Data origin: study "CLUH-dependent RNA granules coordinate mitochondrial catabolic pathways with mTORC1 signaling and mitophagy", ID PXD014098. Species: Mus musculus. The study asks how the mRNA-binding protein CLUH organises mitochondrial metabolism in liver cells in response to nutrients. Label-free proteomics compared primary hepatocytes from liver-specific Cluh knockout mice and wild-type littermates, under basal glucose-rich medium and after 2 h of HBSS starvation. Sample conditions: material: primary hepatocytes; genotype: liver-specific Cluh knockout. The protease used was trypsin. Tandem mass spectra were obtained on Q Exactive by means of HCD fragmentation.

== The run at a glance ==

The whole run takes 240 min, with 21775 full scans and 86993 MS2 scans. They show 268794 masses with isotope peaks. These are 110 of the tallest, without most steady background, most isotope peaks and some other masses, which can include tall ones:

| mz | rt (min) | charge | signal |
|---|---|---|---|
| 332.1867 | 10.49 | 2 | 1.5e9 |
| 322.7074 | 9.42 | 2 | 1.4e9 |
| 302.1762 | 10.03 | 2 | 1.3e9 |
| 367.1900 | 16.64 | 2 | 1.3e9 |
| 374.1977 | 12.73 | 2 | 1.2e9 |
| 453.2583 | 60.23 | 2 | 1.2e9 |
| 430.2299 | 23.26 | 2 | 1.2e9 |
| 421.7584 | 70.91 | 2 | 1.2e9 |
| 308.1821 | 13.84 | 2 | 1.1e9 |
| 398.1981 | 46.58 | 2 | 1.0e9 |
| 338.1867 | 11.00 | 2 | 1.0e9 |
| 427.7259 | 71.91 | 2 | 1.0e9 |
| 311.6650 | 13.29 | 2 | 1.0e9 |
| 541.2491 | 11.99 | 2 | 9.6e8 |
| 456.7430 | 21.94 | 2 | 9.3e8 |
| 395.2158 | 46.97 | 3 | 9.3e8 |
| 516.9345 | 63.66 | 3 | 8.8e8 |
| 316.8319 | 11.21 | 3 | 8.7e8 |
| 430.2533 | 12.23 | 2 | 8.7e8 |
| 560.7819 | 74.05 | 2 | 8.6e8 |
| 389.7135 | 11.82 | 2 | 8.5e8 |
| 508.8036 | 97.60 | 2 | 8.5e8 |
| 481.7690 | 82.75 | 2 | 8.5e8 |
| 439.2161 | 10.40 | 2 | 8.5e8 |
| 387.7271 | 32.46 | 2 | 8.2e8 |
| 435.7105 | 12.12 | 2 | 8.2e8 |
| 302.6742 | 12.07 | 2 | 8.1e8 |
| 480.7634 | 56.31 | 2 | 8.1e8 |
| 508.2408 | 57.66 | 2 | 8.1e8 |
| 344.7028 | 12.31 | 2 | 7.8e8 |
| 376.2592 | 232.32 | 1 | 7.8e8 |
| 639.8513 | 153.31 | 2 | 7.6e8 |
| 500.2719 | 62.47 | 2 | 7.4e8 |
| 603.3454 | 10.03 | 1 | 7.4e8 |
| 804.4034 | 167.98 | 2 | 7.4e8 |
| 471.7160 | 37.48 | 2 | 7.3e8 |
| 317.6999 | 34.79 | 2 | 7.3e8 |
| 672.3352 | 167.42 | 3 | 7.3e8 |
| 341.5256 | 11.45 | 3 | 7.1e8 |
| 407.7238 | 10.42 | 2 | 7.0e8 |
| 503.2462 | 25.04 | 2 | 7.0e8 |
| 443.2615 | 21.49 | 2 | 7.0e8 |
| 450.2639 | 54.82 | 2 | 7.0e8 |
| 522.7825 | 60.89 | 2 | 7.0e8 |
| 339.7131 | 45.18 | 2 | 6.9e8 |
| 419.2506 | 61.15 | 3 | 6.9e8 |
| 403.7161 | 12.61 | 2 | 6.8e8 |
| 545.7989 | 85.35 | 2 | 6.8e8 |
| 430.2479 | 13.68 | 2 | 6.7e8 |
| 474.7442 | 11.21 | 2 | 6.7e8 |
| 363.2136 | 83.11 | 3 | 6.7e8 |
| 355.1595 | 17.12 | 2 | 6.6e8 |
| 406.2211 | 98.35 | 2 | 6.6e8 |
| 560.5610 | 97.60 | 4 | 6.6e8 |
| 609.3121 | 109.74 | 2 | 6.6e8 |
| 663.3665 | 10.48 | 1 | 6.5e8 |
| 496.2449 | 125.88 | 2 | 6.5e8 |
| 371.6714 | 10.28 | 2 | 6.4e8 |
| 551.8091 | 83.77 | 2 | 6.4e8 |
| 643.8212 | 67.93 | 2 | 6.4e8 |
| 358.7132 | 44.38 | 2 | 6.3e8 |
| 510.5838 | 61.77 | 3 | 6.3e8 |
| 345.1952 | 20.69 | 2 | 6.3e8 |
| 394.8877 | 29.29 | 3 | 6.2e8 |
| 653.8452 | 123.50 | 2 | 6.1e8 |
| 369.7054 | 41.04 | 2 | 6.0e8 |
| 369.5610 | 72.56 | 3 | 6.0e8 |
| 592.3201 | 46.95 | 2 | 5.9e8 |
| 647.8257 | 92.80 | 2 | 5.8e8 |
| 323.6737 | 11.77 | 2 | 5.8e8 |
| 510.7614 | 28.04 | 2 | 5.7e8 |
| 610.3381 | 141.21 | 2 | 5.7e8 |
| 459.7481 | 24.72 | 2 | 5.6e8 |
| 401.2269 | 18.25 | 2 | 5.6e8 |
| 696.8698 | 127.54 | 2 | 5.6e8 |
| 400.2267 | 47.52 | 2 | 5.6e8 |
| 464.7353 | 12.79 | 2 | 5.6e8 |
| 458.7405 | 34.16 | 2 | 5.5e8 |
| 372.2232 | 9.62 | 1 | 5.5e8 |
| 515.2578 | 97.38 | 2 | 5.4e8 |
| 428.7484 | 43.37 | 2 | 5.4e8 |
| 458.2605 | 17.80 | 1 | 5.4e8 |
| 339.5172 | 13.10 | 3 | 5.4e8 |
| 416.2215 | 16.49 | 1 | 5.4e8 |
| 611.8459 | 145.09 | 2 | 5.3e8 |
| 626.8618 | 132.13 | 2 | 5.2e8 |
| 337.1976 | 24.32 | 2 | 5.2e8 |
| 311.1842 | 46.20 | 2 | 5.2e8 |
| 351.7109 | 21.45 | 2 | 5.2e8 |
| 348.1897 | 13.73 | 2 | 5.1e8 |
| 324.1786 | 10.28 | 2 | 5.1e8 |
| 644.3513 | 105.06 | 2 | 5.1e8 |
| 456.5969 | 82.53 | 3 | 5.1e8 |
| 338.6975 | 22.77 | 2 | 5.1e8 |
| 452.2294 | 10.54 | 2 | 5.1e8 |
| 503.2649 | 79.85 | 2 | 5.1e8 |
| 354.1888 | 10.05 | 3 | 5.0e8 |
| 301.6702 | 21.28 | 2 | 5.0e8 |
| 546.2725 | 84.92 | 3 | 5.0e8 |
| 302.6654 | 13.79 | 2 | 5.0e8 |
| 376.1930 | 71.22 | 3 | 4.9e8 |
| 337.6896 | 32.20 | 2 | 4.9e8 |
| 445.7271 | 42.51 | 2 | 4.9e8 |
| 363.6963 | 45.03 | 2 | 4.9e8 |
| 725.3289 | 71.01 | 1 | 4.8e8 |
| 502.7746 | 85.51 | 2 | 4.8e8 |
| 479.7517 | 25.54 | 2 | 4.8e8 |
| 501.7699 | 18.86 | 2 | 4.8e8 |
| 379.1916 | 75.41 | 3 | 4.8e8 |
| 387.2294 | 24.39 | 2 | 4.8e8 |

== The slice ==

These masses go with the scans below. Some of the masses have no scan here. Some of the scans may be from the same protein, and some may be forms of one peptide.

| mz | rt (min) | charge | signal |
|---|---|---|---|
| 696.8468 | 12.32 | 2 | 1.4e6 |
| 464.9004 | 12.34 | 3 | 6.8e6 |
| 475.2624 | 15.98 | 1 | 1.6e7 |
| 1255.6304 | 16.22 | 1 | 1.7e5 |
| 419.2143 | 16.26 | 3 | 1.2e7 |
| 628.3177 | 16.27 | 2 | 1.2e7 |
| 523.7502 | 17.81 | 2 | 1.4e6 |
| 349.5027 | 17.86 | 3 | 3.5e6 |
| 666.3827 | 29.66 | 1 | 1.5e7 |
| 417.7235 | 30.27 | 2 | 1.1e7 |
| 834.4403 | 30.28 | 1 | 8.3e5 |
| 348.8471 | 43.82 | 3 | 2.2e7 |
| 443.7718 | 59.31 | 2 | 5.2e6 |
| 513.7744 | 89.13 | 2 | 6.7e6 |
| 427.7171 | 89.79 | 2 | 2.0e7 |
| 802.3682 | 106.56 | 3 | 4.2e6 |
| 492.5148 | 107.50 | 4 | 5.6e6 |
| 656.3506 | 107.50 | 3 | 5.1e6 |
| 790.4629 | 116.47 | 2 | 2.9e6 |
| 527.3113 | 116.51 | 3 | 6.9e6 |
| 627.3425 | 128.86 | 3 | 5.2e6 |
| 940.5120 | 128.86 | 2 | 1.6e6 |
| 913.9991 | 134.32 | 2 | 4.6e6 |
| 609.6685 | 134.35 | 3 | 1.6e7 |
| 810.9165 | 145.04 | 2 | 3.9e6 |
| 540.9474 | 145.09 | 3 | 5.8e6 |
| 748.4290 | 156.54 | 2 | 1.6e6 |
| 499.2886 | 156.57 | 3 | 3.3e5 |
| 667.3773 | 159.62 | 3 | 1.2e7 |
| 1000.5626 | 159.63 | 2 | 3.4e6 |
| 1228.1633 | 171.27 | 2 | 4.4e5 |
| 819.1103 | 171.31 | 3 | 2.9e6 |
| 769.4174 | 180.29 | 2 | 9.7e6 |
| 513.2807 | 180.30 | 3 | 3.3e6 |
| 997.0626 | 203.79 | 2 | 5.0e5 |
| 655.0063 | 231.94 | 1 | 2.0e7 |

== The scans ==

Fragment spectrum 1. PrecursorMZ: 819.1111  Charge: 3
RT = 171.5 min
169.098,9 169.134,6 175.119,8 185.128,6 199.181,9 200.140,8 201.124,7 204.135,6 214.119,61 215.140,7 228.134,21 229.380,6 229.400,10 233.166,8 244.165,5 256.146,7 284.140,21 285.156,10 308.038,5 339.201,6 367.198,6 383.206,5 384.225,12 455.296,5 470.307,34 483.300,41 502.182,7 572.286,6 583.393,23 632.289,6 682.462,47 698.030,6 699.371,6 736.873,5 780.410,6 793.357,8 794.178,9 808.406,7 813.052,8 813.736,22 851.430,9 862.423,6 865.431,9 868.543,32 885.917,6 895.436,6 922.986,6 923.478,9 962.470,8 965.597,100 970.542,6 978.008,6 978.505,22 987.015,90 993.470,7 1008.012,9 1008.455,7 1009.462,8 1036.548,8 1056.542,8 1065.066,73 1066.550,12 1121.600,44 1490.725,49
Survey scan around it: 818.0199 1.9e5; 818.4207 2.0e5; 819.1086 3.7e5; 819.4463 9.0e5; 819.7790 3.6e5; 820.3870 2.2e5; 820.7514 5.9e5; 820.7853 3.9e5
Peptide: VNLGVGAYRTDESQPWVLPVVR [high, 99%]
Fragment matches: 175.119 y(1) | 470.307 y(4) | 583.393 y(5) | 682.462 y(6) | 868.543 y(7) | 965.597 y(8) | 922.986 y(15)^2 | 987.015 y(17)^2 | 1036.548 y(18)^2 | 1065.066 y(19)^2 | 1121.600 y(20)^2 | 214.119 b(2) | 384.225 b(4) | 483.300 b(5) | 1490.725 b(14) | 978.008 y(17)-H2O^2 | 978.505 y(17)-NH3^2 | 1056.542 y(19)-NH3^2 | 367.198 b(4)-NH3 | 455.296 a(5) | 200.140 internal-NL-CO | 228.134 internal-NL | 256.146 internal-PW-CO | 284.140 internal-PW | 285.156 internal-NLG | 383.206 internal-PWV

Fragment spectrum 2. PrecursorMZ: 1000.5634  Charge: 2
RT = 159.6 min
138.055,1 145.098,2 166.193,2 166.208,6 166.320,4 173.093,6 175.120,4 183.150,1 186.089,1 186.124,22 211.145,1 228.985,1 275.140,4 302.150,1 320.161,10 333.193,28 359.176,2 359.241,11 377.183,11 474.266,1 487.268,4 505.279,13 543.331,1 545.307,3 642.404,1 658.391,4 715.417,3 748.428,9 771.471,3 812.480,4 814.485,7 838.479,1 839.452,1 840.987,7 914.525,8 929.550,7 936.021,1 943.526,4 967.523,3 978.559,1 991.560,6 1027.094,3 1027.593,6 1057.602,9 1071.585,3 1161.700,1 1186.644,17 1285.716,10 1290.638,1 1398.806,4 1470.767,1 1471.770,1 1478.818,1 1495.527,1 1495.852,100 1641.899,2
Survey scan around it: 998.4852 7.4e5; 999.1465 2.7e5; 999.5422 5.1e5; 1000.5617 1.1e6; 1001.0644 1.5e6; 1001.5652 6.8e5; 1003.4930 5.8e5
Peptide: TAFGKPLVEQGTILADIAR [high, 99%]
Fragment matches: 175.120 y(1) | 359.241 y(3) | 474.266 y(4) | 545.307 y(5) | 658.391 y(6) | 771.471 y(7) | 929.550 y(9) | 1057.602 y(10) | 1186.644 y(11) | 1285.716 y(12) | 1398.806 y(13) | 1495.852 y(14) | 748.428 y(14)^2 | 812.480 y(15)^2 | 840.987 y(16)^2 | 914.525 y(17)^2 | 173.093 b(2) | 320.161 b(3) | 377.183 b(4) | 505.279 b(5) | 715.417 b(7) | 814.485 b(8) | 943.526 b(9) | 1071.585 b(10) | 1641.899 b(16) | 1478.818 y(14)-NH3 | 302.150 b(3)-H2O | 359.176 b(4)-H2O | 487.268 b(5)-H2O | 145.098 a(2) | 991.560 p-H2O^2 | 183.150 internal-PL-CO | 186.089 internal-QG | 186.124 internal-GK | 211.145 internal-PL | 333.193 internal-FGK

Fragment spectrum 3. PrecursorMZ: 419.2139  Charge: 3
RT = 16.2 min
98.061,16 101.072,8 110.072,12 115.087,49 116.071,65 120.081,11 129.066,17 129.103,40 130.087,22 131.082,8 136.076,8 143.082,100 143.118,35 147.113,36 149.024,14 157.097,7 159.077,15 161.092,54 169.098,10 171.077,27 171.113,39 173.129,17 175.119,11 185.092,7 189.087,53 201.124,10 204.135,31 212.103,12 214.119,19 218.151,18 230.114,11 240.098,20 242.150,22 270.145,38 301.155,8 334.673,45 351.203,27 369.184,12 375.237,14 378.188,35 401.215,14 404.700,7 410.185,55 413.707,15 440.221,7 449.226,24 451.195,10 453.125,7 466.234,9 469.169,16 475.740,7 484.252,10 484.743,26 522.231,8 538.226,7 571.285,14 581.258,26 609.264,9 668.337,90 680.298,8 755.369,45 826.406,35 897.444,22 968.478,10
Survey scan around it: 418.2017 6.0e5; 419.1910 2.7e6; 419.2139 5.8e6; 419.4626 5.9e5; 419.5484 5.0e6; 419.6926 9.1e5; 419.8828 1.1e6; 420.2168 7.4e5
Peptide: STVAAASPSHEAK [high, 99%]
Fragment matches: 147.113 y(1) | 218.151 y(2) | 484.252 y(4) | 571.285 y(5) | 668.337 y(6) | 334.673 y(6)^2 | 755.369 y(7) | 378.188 y(7)^2 | 826.406 y(8) | 413.707 y(8)^2 | 897.444 y(9) | 449.226 y(9)^2 | 968.478 y(10) | 484.743 y(10)^2 | 189.087 b(2) | 129.103 y(1)-H2O | 130.087 y(1)-NH3 | 201.124 y(2)-NH3 | 369.184 y(7)-H2O^2 | 404.700 y(8)-H2O^2 | 440.221 y(9)-H2O^2 | 475.740 y(10)-H2O^2 | 171.077 b(2)-H2O | 270.145 b(3)-H2O | 161.092 a(2) | 115.087 internal-AA-CO | 131.082 internal-AS-CO | 143.082 internal-AA | 143.118 internal-VA-CO | 157.097 internal-SP-CO | 159.077 internal-AS | 171.113 internal-VA | 185.092 internal-SP | 212.103 internal-AAS-H2O | 214.119 internal-AAA | 230.114 internal-AAS | 242.150 internal-VAA | 451.195 internal-PSHE | 522.231 internal-PSHEA | 110.072 imm. H

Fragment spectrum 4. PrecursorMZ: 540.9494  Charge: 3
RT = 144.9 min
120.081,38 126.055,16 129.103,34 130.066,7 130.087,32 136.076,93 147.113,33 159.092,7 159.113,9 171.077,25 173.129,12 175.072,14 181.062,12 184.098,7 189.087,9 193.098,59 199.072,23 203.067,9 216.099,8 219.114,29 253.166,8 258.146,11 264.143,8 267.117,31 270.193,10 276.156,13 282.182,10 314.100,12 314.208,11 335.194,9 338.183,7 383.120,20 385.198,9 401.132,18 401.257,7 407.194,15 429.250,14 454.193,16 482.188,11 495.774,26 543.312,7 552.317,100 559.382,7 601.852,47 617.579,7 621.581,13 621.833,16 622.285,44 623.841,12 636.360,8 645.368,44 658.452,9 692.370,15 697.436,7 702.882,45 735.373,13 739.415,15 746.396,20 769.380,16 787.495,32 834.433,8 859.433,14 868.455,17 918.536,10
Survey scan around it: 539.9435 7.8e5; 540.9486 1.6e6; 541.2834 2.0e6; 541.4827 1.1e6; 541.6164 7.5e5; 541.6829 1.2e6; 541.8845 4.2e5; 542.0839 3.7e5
Peptide: ESDSVLRVLSQMEK [high, 99%]
Fragment matches: 147.113 y(1) | 276.156 y(2) | 407.194 y(3) | 622.285 y(5) | 735.373 y(6) | 834.433 y(7) | 495.774 y(8)^2 | 552.317 y(9)^2 | 601.852 y(10)^2 | 645.368 y(11)^2 | 702.882 y(12)^2 | 746.396 y(13)^2 | 129.103 y(1)-H2O | 130.087 y(1)-NH3 | 258.146 y(2)-H2O | 543.312 y(9)-H2O^2 | 636.360 y(11)-H2O^2 | 199.072 b(2)-H2O | 314.100 b(3)-H2O | 401.132 b(4)-H2O | 769.380 b(7)-H2O | 385.198 b(7)-H2O^2 | 868.455 b(8)-H2O | 189.087 a(2) | 175.072 internal-SD-CO | 203.067 internal-SD | 216.099 internal-SQ | 270.193 internal-LR

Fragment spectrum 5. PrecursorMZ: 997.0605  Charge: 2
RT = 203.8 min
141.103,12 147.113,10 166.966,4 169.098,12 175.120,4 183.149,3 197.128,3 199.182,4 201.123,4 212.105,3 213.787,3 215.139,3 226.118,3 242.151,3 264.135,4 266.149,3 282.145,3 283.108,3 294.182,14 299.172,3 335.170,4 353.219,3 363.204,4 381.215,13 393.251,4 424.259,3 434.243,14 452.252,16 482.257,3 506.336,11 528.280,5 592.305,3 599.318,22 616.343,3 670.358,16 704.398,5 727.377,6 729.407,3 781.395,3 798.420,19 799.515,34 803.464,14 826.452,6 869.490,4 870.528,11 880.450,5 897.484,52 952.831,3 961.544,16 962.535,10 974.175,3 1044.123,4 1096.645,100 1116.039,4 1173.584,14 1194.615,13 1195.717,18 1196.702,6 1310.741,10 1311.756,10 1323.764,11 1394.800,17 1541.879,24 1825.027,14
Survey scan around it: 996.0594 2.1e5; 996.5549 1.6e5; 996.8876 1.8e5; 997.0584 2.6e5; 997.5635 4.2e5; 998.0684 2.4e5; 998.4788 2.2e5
Peptide: APPSVFAQVPQ[+0.9840]APPVLVFK [fairly high, 95%]
Fragment matches: 147.113 y(1) | 294.182 y(2) | 393.251 y(3) | 506.336 y(4) | 799.515 y(7) | 1096.645 y(10) | 1195.717 y(11) | 1323.764 y(12) | 1394.800 y(13) | 1541.879 y(14) | 1825.027 y(17) | 961.544 y(18)^2 | 169.098 b(2) | 266.149 b(3) | 452.252 b(5) | 599.318 b(6) | 670.358 b(7) | 798.420 b(8) | 897.484 b(9) | 1194.615 b(12) | 335.170 b(4)-H2O | 434.243 b(5)-H2O | 781.395 b(8)-NH3 | 880.450 b(9)-NH3 | 141.103 a(2) | 424.259 a(5) | 869.490 a(9) | 197.128 internal-VP | 264.135 internal-PPS-H2O | 282.145 internal-PPS | 299.172 internal-AQV | 381.215 internal-PPSV | 528.280 internal-PPSVF

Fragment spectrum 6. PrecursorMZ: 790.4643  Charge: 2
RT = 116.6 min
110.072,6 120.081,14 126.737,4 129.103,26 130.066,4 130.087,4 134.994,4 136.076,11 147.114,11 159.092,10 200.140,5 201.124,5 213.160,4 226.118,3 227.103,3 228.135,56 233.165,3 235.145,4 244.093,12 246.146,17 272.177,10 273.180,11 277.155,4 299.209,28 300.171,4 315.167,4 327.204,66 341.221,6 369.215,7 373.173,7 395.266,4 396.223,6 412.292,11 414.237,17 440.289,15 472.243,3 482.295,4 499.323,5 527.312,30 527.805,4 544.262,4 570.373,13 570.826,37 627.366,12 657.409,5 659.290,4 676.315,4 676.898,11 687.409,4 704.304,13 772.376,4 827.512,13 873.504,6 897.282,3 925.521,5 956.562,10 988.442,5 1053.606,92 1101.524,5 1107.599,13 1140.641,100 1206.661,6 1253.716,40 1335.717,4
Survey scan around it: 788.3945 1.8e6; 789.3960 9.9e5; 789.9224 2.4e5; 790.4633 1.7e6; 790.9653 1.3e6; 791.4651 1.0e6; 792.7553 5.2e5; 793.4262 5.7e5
Peptide: GGLVISPEGLSPAVRK [high, 99%]
Fragment matches: 147.114 y(1) | 570.373 y(5) | 657.409 y(6) | 827.512 y(8) | 956.562 y(9) | 1053.606 y(10) | 1140.641 y(11) | 570.826 y(11)^2 | 1253.716 y(12) | 627.366 y(12)^2 | 676.898 y(13)^2 | 228.135 b(3) | 327.204 b(4) | 440.289 b(5) | 527.312 b(6) | 1107.599 b(12) | 129.103 y(1)-H2O | 130.087 y(1)-NH3 | 200.140 a(3) | 299.209 a(4) | 412.292 a(5) | 499.323 a(6) | 201.124 internal-IS | 213.160 internal-LV | 227.103 internal-PE | 369.215 internal-LSPA

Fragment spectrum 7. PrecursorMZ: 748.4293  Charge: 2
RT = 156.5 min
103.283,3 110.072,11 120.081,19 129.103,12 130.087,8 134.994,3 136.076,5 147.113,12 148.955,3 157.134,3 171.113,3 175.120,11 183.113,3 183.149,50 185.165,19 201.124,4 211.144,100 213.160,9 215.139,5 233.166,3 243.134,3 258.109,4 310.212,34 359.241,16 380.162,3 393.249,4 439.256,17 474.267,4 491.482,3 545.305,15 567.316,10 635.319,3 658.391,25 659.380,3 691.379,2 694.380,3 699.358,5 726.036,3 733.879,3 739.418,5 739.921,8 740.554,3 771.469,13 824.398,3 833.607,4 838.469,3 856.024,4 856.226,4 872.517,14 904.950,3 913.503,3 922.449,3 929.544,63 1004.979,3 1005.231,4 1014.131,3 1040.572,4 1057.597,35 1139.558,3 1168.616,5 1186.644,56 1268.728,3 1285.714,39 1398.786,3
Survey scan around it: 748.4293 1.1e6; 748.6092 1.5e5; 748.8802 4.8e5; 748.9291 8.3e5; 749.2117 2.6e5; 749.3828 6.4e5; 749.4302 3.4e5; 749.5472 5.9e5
Relative to scan 2, the neutral mass is about 504.27 Da lighter. Recurring here: scan 2's y(5), y(6), y(7), y(9), y(10), y(11), y(12) and y(13). Moved by the same mass: that scan's b(7) to 211.144 (b(2) here), b(8) to 310.212 (b(3) here), b(9) to 439.256 (b(4) here), b(10) to 567.316 (b(5) here).
Peptide: PLVEQGTILADIAR [high, 99%]
Fragment matches: 175.120 y(1) | 359.241 y(3) | 474.267 y(4) | 545.305 y(5) | 658.391 y(6) | 771.469 y(7) | 872.517 y(8) | 929.544 y(9) | 1057.597 y(10) | 1186.644 y(11) | 1285.714 y(12) | 1398.786 y(13) | 211.144 b(2) | 310.212 b(3) | 439.256 b(4) | 567.316 b(5) | 838.469 b(8) | 1040.572 y(10)-NH3 | 183.149 a(2) | 739.418 p-H2O^2 | 739.921 p-NH3^2 | 185.165 internal-LV-CO | 213.160 internal-LV | 215.139 internal-TI | 258.109 internal-EQ

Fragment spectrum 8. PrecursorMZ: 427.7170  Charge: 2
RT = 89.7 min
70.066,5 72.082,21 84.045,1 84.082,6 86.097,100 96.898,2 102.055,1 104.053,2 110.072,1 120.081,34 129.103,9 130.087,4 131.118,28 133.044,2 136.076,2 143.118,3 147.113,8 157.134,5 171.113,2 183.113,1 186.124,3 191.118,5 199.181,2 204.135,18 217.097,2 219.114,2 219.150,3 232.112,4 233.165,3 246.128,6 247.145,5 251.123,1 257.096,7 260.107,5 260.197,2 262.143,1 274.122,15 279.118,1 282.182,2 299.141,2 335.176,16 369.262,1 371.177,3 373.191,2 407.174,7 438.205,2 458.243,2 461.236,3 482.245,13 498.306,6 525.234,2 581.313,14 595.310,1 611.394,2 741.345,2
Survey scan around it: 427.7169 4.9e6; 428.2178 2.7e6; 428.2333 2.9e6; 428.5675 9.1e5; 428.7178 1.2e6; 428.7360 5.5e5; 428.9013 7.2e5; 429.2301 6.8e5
Peptide: LC[+57.0215]VFMGK [high, 99%]
Fragment matches: 147.113 y(1) | 204.135 y(2) | 335.176 y(3) | 482.245 y(4) | 581.313 y(5) | 741.345 y(6) | 371.177 y(6)^2 | 274.122 b(2) | 373.191 b(3) | 129.103 y(1)-H2O | 130.087 y(1)-NH3 | 186.124 y(2)-H2O | 246.128 a(2) | 219.150 internal-VF-CO | 232.112 internal-C[+57.0215]V-CO | 247.145 internal-VF | 251.123 internal-FM-CO | 260.107 internal-C[+57.0215]V | 279.118 internal-FM | 407.174 internal-C[+57.0215]VF | 72.082 imm. V | 84.082 imm. K-NH3 | 86.097 imm. L/I | 104.053 imm. M | 120.081 imm. F | 133.044 imm. C(cam)
Likely co-fragmented peptide: RVLELFSSGM[+15.9949]K/3 at m/z 428.23, with 369.262 b(3) | 438.205 y(4) | 498.306 b(4) | 525.234 y(5)

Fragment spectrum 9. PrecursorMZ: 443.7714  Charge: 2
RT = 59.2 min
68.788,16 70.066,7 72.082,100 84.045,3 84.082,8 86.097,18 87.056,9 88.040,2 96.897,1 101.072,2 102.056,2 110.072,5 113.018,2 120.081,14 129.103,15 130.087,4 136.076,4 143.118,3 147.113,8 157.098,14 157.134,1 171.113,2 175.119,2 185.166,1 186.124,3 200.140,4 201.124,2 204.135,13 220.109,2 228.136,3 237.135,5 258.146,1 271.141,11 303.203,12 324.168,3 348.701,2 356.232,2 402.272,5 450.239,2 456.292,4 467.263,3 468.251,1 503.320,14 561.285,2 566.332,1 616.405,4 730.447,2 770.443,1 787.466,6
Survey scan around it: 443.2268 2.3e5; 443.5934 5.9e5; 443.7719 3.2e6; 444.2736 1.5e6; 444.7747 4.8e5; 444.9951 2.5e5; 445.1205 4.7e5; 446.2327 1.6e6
Peptide: VGNLTVVGK [high, 99%]
Fragment matches: 147.113 y(1) | 204.135 y(2) | 303.203 y(3) | 402.272 y(4) | 503.320 y(5) | 616.405 y(6) | 730.447 y(7) | 787.466 y(8) | 157.098 b(2) | 271.141 b(3) | 130.087 y(1)-NH3 | 186.124 y(2)-H2O | 770.443 y(8)-NH3 | 467.263 b(5)-H2O | 468.251 b(5)-NH3 | 566.332 b(6)-H2O | 129.103 a(2) | 200.140 internal-NL-CO | 201.124 internal-TV | 228.136 internal-NL | 72.082 imm. V | 84.082 imm. K-NH3 | 86.097 imm. L/I | 87.056 imm. N

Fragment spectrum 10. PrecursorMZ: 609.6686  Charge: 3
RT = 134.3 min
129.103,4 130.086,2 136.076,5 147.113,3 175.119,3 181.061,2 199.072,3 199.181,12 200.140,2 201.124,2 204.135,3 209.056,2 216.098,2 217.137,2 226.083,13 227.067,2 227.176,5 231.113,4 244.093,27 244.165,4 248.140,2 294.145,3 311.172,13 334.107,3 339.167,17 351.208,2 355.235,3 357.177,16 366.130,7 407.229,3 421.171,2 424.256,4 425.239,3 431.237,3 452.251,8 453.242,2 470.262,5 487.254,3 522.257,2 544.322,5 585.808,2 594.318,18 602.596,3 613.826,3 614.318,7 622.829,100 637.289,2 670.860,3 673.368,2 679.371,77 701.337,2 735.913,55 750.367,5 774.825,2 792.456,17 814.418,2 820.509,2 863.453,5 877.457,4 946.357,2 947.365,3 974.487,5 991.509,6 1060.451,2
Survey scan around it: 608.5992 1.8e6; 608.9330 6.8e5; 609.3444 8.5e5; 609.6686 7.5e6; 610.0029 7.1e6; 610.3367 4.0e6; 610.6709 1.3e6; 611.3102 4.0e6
Peptide: ENILLGPGRGFEIAQGR [high, 99%]
Fragment matches: 175.119 y(1) | 431.237 y(4) | 544.322 y(5) | 673.368 y(6) | 877.457 y(8) | 594.318 y(11)^2 | 622.829 y(12)^2 | 679.371 y(13)^2 | 735.913 y(14)^2 | 792.456 y(15)^2 | 244.093 b(2) | 357.177 b(3) | 470.262 b(4) | 585.808 y(11)-NH3^2 | 613.826 y(12)-H2O^2 | 614.318 y(12)-NH3^2 | 670.860 y(13)-NH3^2 | 226.083 b(2)-H2O | 227.067 b(2)-NH3 | 339.167 b(3)-H2O | 452.251 b(4)-H2O | 216.098 a(2)
Likely co-fragmented peptide: IIQLLDDYPK/2 at m/z 609.34, with 147.113 y(1) | 227.176 b(2) | 244.165 y(2) | 355.235 b(3) | 407.229 y(3) | 522.257 y(4) | 750.367 y(6) | 863.453 y(7) | 991.509 y(8)

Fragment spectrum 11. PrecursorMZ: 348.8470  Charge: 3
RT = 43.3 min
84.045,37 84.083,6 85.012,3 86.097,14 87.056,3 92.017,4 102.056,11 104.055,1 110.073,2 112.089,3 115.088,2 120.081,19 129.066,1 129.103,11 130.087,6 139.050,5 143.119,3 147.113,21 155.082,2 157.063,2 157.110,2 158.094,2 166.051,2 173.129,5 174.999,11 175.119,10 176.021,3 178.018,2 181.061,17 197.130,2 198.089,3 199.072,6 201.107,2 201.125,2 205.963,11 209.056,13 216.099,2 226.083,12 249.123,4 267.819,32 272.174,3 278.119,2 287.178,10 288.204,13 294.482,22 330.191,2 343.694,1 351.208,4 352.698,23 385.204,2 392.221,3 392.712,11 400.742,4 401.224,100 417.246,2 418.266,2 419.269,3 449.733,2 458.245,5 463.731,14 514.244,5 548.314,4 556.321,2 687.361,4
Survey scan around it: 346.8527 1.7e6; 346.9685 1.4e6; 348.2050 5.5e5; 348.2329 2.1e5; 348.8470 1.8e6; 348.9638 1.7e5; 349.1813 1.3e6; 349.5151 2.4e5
Peptide: ENPMRELR [high, 99%]
Fragment matches: 175.119 y(1) | 288.204 y(2) | 417.246 y(3) | 287.178 y(4)^2 | 352.698 y(5)^2 | 401.224 y(6)^2 | 267.819 y(6)^3 | 458.245 y(7)^2 | 157.110 y(1)-H2O | 158.094 y(1)-NH3 | 556.321 y(4)-NH3 | 687.361 y(5)-NH3 | 343.694 y(5)-H2O^2 | 392.221 y(6)-H2O^2 | 392.712 y(6)-NH3^2 | 449.733 y(7)-NH3^2 | 226.083 b(2)-H2O | 102.056 a(1) | 216.099 a(2) | 385.204 internal-PMR | 514.244 internal-PMRE | 84.045 imm. E-H2O | 86.097 imm. L/I | 87.056 imm. N | 104.055 imm. M | 112.089 imm. R-NH3

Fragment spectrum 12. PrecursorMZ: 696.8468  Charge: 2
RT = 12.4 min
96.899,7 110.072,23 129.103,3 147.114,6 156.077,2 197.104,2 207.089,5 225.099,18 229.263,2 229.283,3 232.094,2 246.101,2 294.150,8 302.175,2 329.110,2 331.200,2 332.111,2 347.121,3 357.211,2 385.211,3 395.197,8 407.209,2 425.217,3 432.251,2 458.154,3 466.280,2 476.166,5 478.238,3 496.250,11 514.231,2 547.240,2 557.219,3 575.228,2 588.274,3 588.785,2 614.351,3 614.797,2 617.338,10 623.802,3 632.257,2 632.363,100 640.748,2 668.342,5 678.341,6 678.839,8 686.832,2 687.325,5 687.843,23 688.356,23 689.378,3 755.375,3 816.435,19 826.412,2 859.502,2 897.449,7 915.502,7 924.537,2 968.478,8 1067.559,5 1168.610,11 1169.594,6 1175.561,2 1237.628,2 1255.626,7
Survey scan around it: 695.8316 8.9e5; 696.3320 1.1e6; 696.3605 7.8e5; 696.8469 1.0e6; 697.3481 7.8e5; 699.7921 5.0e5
Relative to scan 3, this peptide measures about 137.06 Da heavier. Shared peaks include scan 3's y(1), y(6), y(7), y(8), y(9) and y(10).
Peptide: HSTVAAASPSHEAK [high, 99%]
Fragment matches: 147.114 y(1) | 668.342 y(6) | 755.375 y(7) | 826.412 y(8) | 897.449 y(9) | 968.478 y(10) | 1067.559 y(11) | 1168.610 y(12) | 1255.626 y(13) | 225.099 b(2) | 425.217 b(4) | 496.250 b(5) | 1175.561 b(12) | 588.274 b(12)^2 | 623.802 b(13)^2 | 129.103 y(1)-H2O | 1237.628 y(13)-H2O | 207.089 b(2)-H2O | 407.209 b(4)-H2O | 478.238 b(5)-H2O | 614.797 b(13)-H2O^2 | 197.104 a(2) | 687.843 p-H2O^2 | 110.072 imm. H

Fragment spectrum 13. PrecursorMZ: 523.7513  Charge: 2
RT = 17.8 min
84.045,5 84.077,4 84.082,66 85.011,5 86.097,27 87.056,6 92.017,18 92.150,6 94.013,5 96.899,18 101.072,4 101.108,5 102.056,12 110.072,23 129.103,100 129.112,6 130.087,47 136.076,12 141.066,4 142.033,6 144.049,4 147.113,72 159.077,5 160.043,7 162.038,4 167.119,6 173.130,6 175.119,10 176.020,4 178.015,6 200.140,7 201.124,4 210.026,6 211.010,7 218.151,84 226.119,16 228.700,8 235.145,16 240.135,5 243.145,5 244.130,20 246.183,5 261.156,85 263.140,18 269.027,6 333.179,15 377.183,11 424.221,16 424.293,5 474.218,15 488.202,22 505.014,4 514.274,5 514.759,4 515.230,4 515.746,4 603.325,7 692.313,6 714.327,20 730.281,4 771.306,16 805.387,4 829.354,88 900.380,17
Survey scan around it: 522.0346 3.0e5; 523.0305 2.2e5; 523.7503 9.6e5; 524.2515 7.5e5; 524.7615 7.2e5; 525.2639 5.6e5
Peptide: VPRDMDDAK [fairly high, 95%]
Fragment matches: 147.113 y(1) | 218.151 y(2) | 333.179 y(3) | 474.218 y(8)^2 | 714.327 b(6) | 829.354 b(7) | 129.103 y(1)-H2O | 130.087 y(1)-NH3 | 200.140 y(2)-H2O | 201.124 y(2)-NH3 | 226.119 b(4)-NH3^2 | 730.281 internal-PRDMDD | 84.082 imm. K-NH3 | 101.108 imm. K

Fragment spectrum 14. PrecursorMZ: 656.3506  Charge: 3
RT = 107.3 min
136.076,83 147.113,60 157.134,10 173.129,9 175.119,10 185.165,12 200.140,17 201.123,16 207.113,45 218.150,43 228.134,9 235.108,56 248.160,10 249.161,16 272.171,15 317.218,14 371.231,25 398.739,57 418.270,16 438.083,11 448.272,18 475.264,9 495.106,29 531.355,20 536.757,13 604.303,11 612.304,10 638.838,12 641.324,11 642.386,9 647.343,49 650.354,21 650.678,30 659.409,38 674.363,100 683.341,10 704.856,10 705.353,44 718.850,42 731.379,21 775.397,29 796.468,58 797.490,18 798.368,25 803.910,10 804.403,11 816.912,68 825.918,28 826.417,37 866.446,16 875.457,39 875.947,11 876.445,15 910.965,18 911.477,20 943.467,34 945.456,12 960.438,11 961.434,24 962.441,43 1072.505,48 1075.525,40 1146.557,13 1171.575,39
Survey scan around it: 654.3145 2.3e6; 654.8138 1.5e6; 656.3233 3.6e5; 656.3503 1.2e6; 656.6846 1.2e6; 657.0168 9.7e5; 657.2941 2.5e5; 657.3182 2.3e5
Peptide: ALRFADGPDEVHQLTVAK [high, 99%]
Fragment matches: 147.113 y(1) | 218.150 y(2) | 317.218 y(3) | 418.270 y(4) | 531.355 y(5) | 659.409 y(6) | 796.468 y(7) | 398.739 y(7)^2 | 448.272 y(8)^2 | 647.343 y(12)^2 | 704.856 y(13)^2 | 674.363 b(6) | 731.379 b(7) | 943.467 b(9) | 1072.505 b(10) | 536.757 b(10)^2 | 1171.575 b(11) | 718.850 b(13)^2 | 775.397 b(14)^2 | 825.918 b(15)^2 | 875.457 b(16)^2 | 910.965 b(17)^2 | 200.140 y(2)-H2O | 201.123 y(2)-NH3 | 642.386 y(6)-NH3 | 638.838 y(12)-NH3^2 | 816.912 b(15)-H2O^2 | 866.446 b(16)-H2O^2 | 157.134 a(2) | 650.354 p-H2O^3 | 650.678 p-NH3^3 | 826.417 b(15)^2 isotope

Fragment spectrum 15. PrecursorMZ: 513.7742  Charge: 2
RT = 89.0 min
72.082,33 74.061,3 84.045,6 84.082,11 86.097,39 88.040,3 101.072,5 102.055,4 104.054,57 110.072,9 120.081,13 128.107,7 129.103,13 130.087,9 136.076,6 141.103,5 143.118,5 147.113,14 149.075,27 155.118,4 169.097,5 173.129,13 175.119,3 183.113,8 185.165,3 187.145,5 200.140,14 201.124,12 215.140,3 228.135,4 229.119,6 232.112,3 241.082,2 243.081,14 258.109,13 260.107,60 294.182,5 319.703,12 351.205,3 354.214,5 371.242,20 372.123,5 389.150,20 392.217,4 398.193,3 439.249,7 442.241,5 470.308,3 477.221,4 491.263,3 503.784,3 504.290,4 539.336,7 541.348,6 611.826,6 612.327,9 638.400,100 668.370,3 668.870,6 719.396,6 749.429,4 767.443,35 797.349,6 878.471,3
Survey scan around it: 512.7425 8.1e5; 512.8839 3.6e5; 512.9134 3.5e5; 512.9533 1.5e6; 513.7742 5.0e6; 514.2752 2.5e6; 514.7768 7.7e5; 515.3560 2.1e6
Peptide: MQEPAVPRV [high, 99%]
Fragment matches: 371.242 y(3) | 470.308 y(4) | 541.348 y(5) | 638.400 y(6) | 319.703 y(6)^2 | 767.443 y(7) | 260.107 b(2) | 389.150 b(3) | 354.214 y(3)-NH3 | 749.429 y(7)-H2O | 878.471 y(8)-NH3 | 439.249 y(8)-H2O^2 | 243.081 b(2)-NH3 | 372.123 b(3)-NH3 | 232.112 a(2) | 141.103 internal-PA-CO | 169.097 internal-PA | 258.109 internal-QE | 72.082 imm. V | 84.045 imm. E-H2O | 101.072 imm. Q | 102.055 imm. E | 104.054 imm. M

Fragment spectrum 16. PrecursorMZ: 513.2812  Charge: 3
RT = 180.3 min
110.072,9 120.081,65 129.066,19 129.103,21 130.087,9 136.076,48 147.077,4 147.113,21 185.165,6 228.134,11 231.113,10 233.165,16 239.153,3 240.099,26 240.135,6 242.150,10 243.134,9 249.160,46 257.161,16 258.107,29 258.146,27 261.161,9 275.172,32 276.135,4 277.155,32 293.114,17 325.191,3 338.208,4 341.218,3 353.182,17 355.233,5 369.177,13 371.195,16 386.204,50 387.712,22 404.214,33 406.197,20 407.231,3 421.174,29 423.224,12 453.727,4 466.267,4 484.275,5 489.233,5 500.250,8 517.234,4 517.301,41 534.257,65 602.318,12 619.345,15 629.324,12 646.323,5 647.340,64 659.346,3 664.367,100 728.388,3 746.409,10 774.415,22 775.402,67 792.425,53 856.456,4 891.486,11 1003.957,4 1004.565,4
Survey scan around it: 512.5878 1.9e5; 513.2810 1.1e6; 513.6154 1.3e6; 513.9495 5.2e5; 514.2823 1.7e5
Peptide: LYEQLVQFIEQK [high, 99%]
Fragment matches: 147.113 y(1) | 275.172 y(2) | 404.214 y(3) | 517.301 y(4) | 664.367 y(5) | 792.425 y(6) | 891.486 y(7) | 277.155 b(2) | 406.197 b(3) | 534.257 b(4) | 647.340 b(5) | 746.409 b(6) | 129.103 y(1)-H2O | 130.087 y(1)-NH3 | 257.161 y(2)-H2O | 258.146 y(2)-NH3 | 386.204 y(3)-H2O | 774.415 y(6)-H2O | 775.402 y(6)-NH3 | 387.712 y(6)-H2O^2 | 517.234 b(4)-NH3 | 629.324 b(5)-H2O | 856.456 b(7)-H2O | 249.160 a(2) | 619.345 a(5) | 228.134 internal-VQ | 233.165 internal-FI-CO | 240.099 internal-EQ-H2O | 242.150 internal-QL | 243.134 internal-IE | 258.107 internal-EQ | 261.161 internal-FI | 276.135 internal-QF | 293.114 internal-YE | 341.218 internal-QLV | 353.182 internal-EQL-H2O | 371.195 internal-EQL | 421.174 internal-YEQ | 120.081 imm. F | 136.076 imm. Y

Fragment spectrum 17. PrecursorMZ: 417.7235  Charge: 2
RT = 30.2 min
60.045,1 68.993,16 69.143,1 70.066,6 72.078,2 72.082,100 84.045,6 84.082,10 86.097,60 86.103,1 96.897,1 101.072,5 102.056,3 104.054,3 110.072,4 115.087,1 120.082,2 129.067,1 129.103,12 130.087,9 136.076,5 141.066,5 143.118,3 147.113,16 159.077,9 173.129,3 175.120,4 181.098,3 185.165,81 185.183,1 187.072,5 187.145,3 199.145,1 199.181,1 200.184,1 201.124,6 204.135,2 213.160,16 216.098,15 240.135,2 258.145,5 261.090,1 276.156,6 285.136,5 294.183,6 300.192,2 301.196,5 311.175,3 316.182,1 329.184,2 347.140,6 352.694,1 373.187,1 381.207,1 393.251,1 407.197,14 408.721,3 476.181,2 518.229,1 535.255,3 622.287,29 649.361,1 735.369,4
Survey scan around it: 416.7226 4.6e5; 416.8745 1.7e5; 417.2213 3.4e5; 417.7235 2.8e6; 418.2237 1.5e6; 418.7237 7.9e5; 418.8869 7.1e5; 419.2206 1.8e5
Against scan 4, this peptide measures about 786.39 Da lighter. Shared peaks include scan 4's y(1), y(2), y(3), y(5) and y(6).
Peptide: VLSQMEK [high, 99%]
Fragment matches: 147.113 y(1) | 276.156 y(2) | 407.197 y(3) | 535.255 y(4) | 622.287 y(5) | 735.369 y(6) | 213.160 b(2) | 300.192 b(3) | 129.103 y(1)-H2O | 130.087 y(1)-NH3 | 258.145 y(2)-H2O | 518.229 y(4)-NH3 | 185.165 a(2) | 408.721 p-H2O^2 | 173.129 internal-LS-CO | 201.124 internal-LS | 216.098 internal-SQ | 261.090 internal-ME | 329.184 internal-LSQ | 347.140 internal-SQM | 476.181 internal-SQME | 60.045 imm. S | 72.082 imm. V | 84.045 imm. E-H2O | 84.082 imm. K-NH3 | 86.097 imm. L/I | 101.072 imm. Q | 102.056 imm. E | 104.054 imm. M

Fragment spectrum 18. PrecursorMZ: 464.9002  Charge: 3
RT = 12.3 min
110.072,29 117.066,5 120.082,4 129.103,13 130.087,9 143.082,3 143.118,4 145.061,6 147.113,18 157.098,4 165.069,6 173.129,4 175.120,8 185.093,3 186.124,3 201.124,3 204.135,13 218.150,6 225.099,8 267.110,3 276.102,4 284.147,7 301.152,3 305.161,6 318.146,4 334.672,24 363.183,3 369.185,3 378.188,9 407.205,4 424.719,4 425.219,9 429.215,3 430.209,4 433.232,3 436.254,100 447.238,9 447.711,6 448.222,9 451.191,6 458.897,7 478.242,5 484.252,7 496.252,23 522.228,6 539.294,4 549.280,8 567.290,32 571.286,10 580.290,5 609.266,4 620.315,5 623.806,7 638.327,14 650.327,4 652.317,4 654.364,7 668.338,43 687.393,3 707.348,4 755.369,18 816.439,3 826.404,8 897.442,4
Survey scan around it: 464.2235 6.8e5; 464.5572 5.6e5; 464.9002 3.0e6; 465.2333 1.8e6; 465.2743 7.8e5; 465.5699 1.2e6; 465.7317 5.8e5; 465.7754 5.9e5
The same neutral mass as scan 12, at another charge and at about the same time. Recurring here: scan 12's b(2), b(4), b(5), y(1), y(6), y(7), y(8) and y(9).
Peptide: HSTVAAASPSHEAK [high, 99%]
Fragment matches: 147.113 y(1) | 218.150 y(2) | 484.252 y(4) | 571.286 y(5) | 668.338 y(6) | 334.672 y(6)^2 | 755.369 y(7) | 378.188 y(7)^2 | 826.404 y(8) | 897.442 y(9) | 225.099 b(2) | 425.219 b(4) | 496.252 b(5) | 567.290 b(6) | 284.147 b(6)^2 | 638.327 b(7) | 363.183 b(8)^2 | 129.103 y(1)-H2O | 130.087 y(1)-NH3 | 201.124 y(2)-NH3 | 650.327 y(6)-H2O | 369.185 y(7)-H2O^2 | 407.205 b(4)-H2O | 478.242 b(5)-H2O | 549.280 b(6)-H2O | 620.315 b(7)-H2O | 707.348 b(8)-H2O | 539.294 a(6) | 458.897 p-H2O^3 | 143.082 internal-AA | 157.098 internal-SP-CO | 185.093 internal-SP | 267.110 internal-HE | 301.152 internal-AAAS | 451.191 internal-PSHE | 522.228 internal-PSHEA | 110.072 imm. H

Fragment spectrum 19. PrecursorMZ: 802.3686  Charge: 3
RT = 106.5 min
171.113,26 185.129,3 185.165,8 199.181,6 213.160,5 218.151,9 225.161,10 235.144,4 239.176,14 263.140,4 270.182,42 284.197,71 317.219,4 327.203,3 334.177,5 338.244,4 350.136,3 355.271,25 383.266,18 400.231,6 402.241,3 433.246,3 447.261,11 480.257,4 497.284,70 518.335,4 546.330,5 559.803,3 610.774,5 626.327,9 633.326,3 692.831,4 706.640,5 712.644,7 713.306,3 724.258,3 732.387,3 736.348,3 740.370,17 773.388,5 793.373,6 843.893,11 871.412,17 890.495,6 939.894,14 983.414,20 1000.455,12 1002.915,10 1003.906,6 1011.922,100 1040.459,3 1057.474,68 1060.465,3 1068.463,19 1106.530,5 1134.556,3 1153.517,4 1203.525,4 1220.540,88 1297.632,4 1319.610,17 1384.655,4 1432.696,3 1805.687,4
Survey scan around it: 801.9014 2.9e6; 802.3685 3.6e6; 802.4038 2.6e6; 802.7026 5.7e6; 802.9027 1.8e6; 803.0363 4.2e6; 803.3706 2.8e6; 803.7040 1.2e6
Peptide: no peptide assigned

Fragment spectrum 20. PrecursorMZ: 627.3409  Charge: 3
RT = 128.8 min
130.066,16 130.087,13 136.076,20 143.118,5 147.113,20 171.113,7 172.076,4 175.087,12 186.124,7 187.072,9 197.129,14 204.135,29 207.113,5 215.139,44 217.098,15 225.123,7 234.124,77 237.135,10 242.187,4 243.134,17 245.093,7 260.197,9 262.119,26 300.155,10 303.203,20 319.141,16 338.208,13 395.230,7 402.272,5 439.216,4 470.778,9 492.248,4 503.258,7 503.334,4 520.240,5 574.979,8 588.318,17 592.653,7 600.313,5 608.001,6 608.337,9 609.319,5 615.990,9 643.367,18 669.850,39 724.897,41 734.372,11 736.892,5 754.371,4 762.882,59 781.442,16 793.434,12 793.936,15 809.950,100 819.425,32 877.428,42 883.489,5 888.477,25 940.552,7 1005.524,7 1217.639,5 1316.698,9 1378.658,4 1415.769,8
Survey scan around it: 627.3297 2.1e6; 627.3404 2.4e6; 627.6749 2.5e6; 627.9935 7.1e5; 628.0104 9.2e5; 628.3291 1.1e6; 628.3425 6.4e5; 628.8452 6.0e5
Against scan 9, this peptide measures about 993.47 Da heavier. Shared peaks include that scan's y(1), y(2), y(3) and y(4).
Peptide: NFGLYNERVGNLTVVGK [high, 99%]
Fragment matches: 147.113 y(1) | 204.135 y(2) | 303.203 y(3) | 402.272 y(4) | 643.367 y(12)^2 | 724.897 y(13)^2 | 781.442 y(14)^2 | 809.950 y(15)^2 | 883.489 y(16)^2 | 262.119 b(2) | 319.141 b(3) | 130.087 y(1)-NH3 | 186.124 y(2)-H2O | 245.093 b(2)-NH3 | 234.124 a(2) | 143.118 internal-GL-CO | 171.113 internal-GL | 197.129 internal-LT-H2O | 215.139 internal-LT | 520.240 internal-LYNE | 136.076 imm. Y

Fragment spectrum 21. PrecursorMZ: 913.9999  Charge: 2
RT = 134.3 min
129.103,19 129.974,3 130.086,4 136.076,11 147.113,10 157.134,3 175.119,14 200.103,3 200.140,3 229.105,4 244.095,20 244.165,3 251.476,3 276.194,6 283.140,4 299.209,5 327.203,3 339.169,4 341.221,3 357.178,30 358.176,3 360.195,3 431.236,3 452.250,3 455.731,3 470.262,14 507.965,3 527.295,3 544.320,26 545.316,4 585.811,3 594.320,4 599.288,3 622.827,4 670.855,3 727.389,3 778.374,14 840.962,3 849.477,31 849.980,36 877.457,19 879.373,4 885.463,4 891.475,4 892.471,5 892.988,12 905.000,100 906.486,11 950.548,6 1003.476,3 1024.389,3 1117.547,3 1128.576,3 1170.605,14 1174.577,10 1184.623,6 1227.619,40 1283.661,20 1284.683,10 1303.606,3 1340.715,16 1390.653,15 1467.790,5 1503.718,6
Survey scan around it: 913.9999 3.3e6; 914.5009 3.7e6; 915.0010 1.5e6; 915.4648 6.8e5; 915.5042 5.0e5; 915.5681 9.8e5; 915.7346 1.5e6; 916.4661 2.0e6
Same neutral mass as scan 10, at another charge and at about the same time. The peaks in common include that scan's b(3), b(4), y(1), y(4), y(5), y(8), y(11)^2 and y(12)^2.
Peptide: ENILLGPGRGFEIAQGR [high, 99%]
Fragment matches: 175.119 y(1) | 360.195 y(3) | 431.236 y(4) | 544.320 y(5) | 877.457 y(8) | 594.320 y(11)^2 | 622.827 y(12)^2 | 849.477 y(16)^2 | 244.095 b(2) | 357.178 b(3) | 470.262 b(4) | 950.548 b(9) | 1283.661 b(12) | 1467.790 b(14) | 527.295 y(5)-NH3 | 1170.605 y(11)-NH3 | 585.811 y(11)-NH3^2 | 1227.619 y(12)-NH3 | 1340.715 y(13)-NH3 | 670.855 y(13)-NH3^2 | 727.389 y(14)-NH3^2 | 840.962 y(16)-NH3^2 | 339.169 b(3)-H2O | 452.250 b(4)-H2O | 905.000 p-H2O^2 | 200.103 internal-AQ | 341.221 internal-NIL | 849.980 y(16)^2 isotope

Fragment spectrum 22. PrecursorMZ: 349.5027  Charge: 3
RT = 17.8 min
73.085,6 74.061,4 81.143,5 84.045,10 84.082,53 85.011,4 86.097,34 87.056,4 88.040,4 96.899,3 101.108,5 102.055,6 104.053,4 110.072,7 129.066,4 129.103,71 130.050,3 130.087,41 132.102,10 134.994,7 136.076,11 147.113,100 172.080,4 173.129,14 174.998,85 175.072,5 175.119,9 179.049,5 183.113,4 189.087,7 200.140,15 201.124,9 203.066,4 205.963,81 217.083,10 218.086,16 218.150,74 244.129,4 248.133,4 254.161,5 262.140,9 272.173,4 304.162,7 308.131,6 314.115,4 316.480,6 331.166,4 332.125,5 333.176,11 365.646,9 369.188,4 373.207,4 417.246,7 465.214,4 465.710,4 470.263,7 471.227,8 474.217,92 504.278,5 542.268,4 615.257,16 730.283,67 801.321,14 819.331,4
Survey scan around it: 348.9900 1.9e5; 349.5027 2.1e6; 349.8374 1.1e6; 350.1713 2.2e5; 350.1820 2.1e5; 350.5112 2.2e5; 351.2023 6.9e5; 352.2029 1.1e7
Same neutral mass as scan 13, at another charge and at about the same time. Recurring here: that scan's y(1), y(2), y(3) and y(8)^2.
Peptide: VPRDMDDAK [high, 98%]
Fragment matches: 147.113 y(1) | 74.061 y(1)^2 | 218.150 y(2) | 333.176 y(3) | 474.217 y(8)^2 | 316.480 y(8)^3 | 129.103 y(1)-H2O | 130.087 y(1)-NH3 | 200.140 y(2)-H2O | 201.124 y(2)-NH3 | 465.214 y(8)-H2O^2 | 369.188 internal-PRD | 615.257 internal-PRDMD | 730.283 internal-PRDMDD | 84.082 imm. K-NH3 | 88.040 imm. D | 101.108 imm. K | 104.053 imm. M

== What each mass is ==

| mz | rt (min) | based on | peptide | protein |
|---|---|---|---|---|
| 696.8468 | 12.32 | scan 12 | HSTVAAASPSHEAK | Acad10 |
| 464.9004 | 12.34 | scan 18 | HSTVAAASPSHEAK | Acad10 |
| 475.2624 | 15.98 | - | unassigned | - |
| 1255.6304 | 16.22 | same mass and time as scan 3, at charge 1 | STVAAASPSHEAK | Acad10 |
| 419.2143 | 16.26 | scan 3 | STVAAASPSHEAK | Acad10 |
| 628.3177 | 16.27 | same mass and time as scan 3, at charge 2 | STVAAASPSHEAK | Acad10 |
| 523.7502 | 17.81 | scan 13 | VPRDMDDAK | Tmem41b |
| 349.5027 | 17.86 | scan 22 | VPRDMDDAK | Tmem41b |
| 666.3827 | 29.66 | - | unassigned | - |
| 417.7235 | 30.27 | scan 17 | VLSQMEK | Got1 |
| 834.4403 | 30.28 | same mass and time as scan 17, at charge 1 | VLSQMEK | Got1 |
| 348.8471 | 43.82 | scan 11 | ENPMRELR | Rpl11 |
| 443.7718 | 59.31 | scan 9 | VGNLTVVGK | Got1 |
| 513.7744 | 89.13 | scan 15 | MQEPAVPRV | Acad10 |
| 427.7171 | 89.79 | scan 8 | LC[+57.0215]VFMGK | Acad10 |
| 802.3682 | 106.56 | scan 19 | unassigned | - |
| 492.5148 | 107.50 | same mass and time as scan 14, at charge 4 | ALRFADGPDEVHQLTVAK | Acad10 |
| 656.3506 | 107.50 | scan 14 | ALRFADGPDEVHQLTVAK | Acad10 |
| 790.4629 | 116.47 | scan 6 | GGLVISPEGLSPAVRK | Acad10 |
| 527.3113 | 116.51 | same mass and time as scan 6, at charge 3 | GGLVISPEGLSPAVRK | Acad10 |
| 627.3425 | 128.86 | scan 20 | NFGLYNERVGNLTVVGK | Got1 |
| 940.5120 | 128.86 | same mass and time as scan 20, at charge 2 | NFGLYNERVGNLTVVGK | Got1 |
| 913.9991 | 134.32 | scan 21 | ENILLGPGRGFEIAQGR | Acad10 |
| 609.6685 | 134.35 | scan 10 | ENILLGPGRGFEIAQGR | Acad10 |
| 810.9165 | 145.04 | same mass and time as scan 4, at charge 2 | ESDSVLRVLSQMEK | Got1 |
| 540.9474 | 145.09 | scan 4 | ESDSVLRVLSQMEK | Got1 |
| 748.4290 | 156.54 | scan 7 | PLVEQGTILADIAR | Acad10 |
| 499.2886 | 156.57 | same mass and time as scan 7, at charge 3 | PLVEQGTILADIAR | Acad10 |
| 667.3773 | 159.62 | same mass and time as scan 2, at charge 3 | TAFGKPLVEQGTILADIAR | Acad10 |
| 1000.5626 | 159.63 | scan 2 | TAFGKPLVEQGTILADIAR | Acad10 |
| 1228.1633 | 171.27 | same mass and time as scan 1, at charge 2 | VNLGVGAYRTDESQPWVLPVVR | Got1 |
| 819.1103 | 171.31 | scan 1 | VNLGVGAYRTDESQPWVLPVVR | Got1 |
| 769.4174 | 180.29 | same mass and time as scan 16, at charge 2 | LYEQLVQFIEQK | Acad10 |
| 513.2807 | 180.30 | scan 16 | LYEQLVQFIEQK | Acad10 |
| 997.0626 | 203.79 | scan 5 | APPSVFAQVPQ[+0.9840]APPVLVFK | Got1 |
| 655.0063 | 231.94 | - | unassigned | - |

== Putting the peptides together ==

- Scans 1, 4, 5, 9, 17 and 20: 6 peptides of Aspartate aminotransferase, cytoplasmic (Got1, P05201). These scans cover residues 2-20, 34-55 and 260-290 of its 413 residues.
- Scans 2, 3, 6, 7, 8, 10, 12, 14, 15, 16, 18 and 21: 10 peptides of Acyl-CoA dehydrogenase family member 10 (Acad10, Q8K370). These scans cover residues 636-677, 837-843, 897-913, 944-962, 1035-1052 and 1061-1069 of its 1069 residues.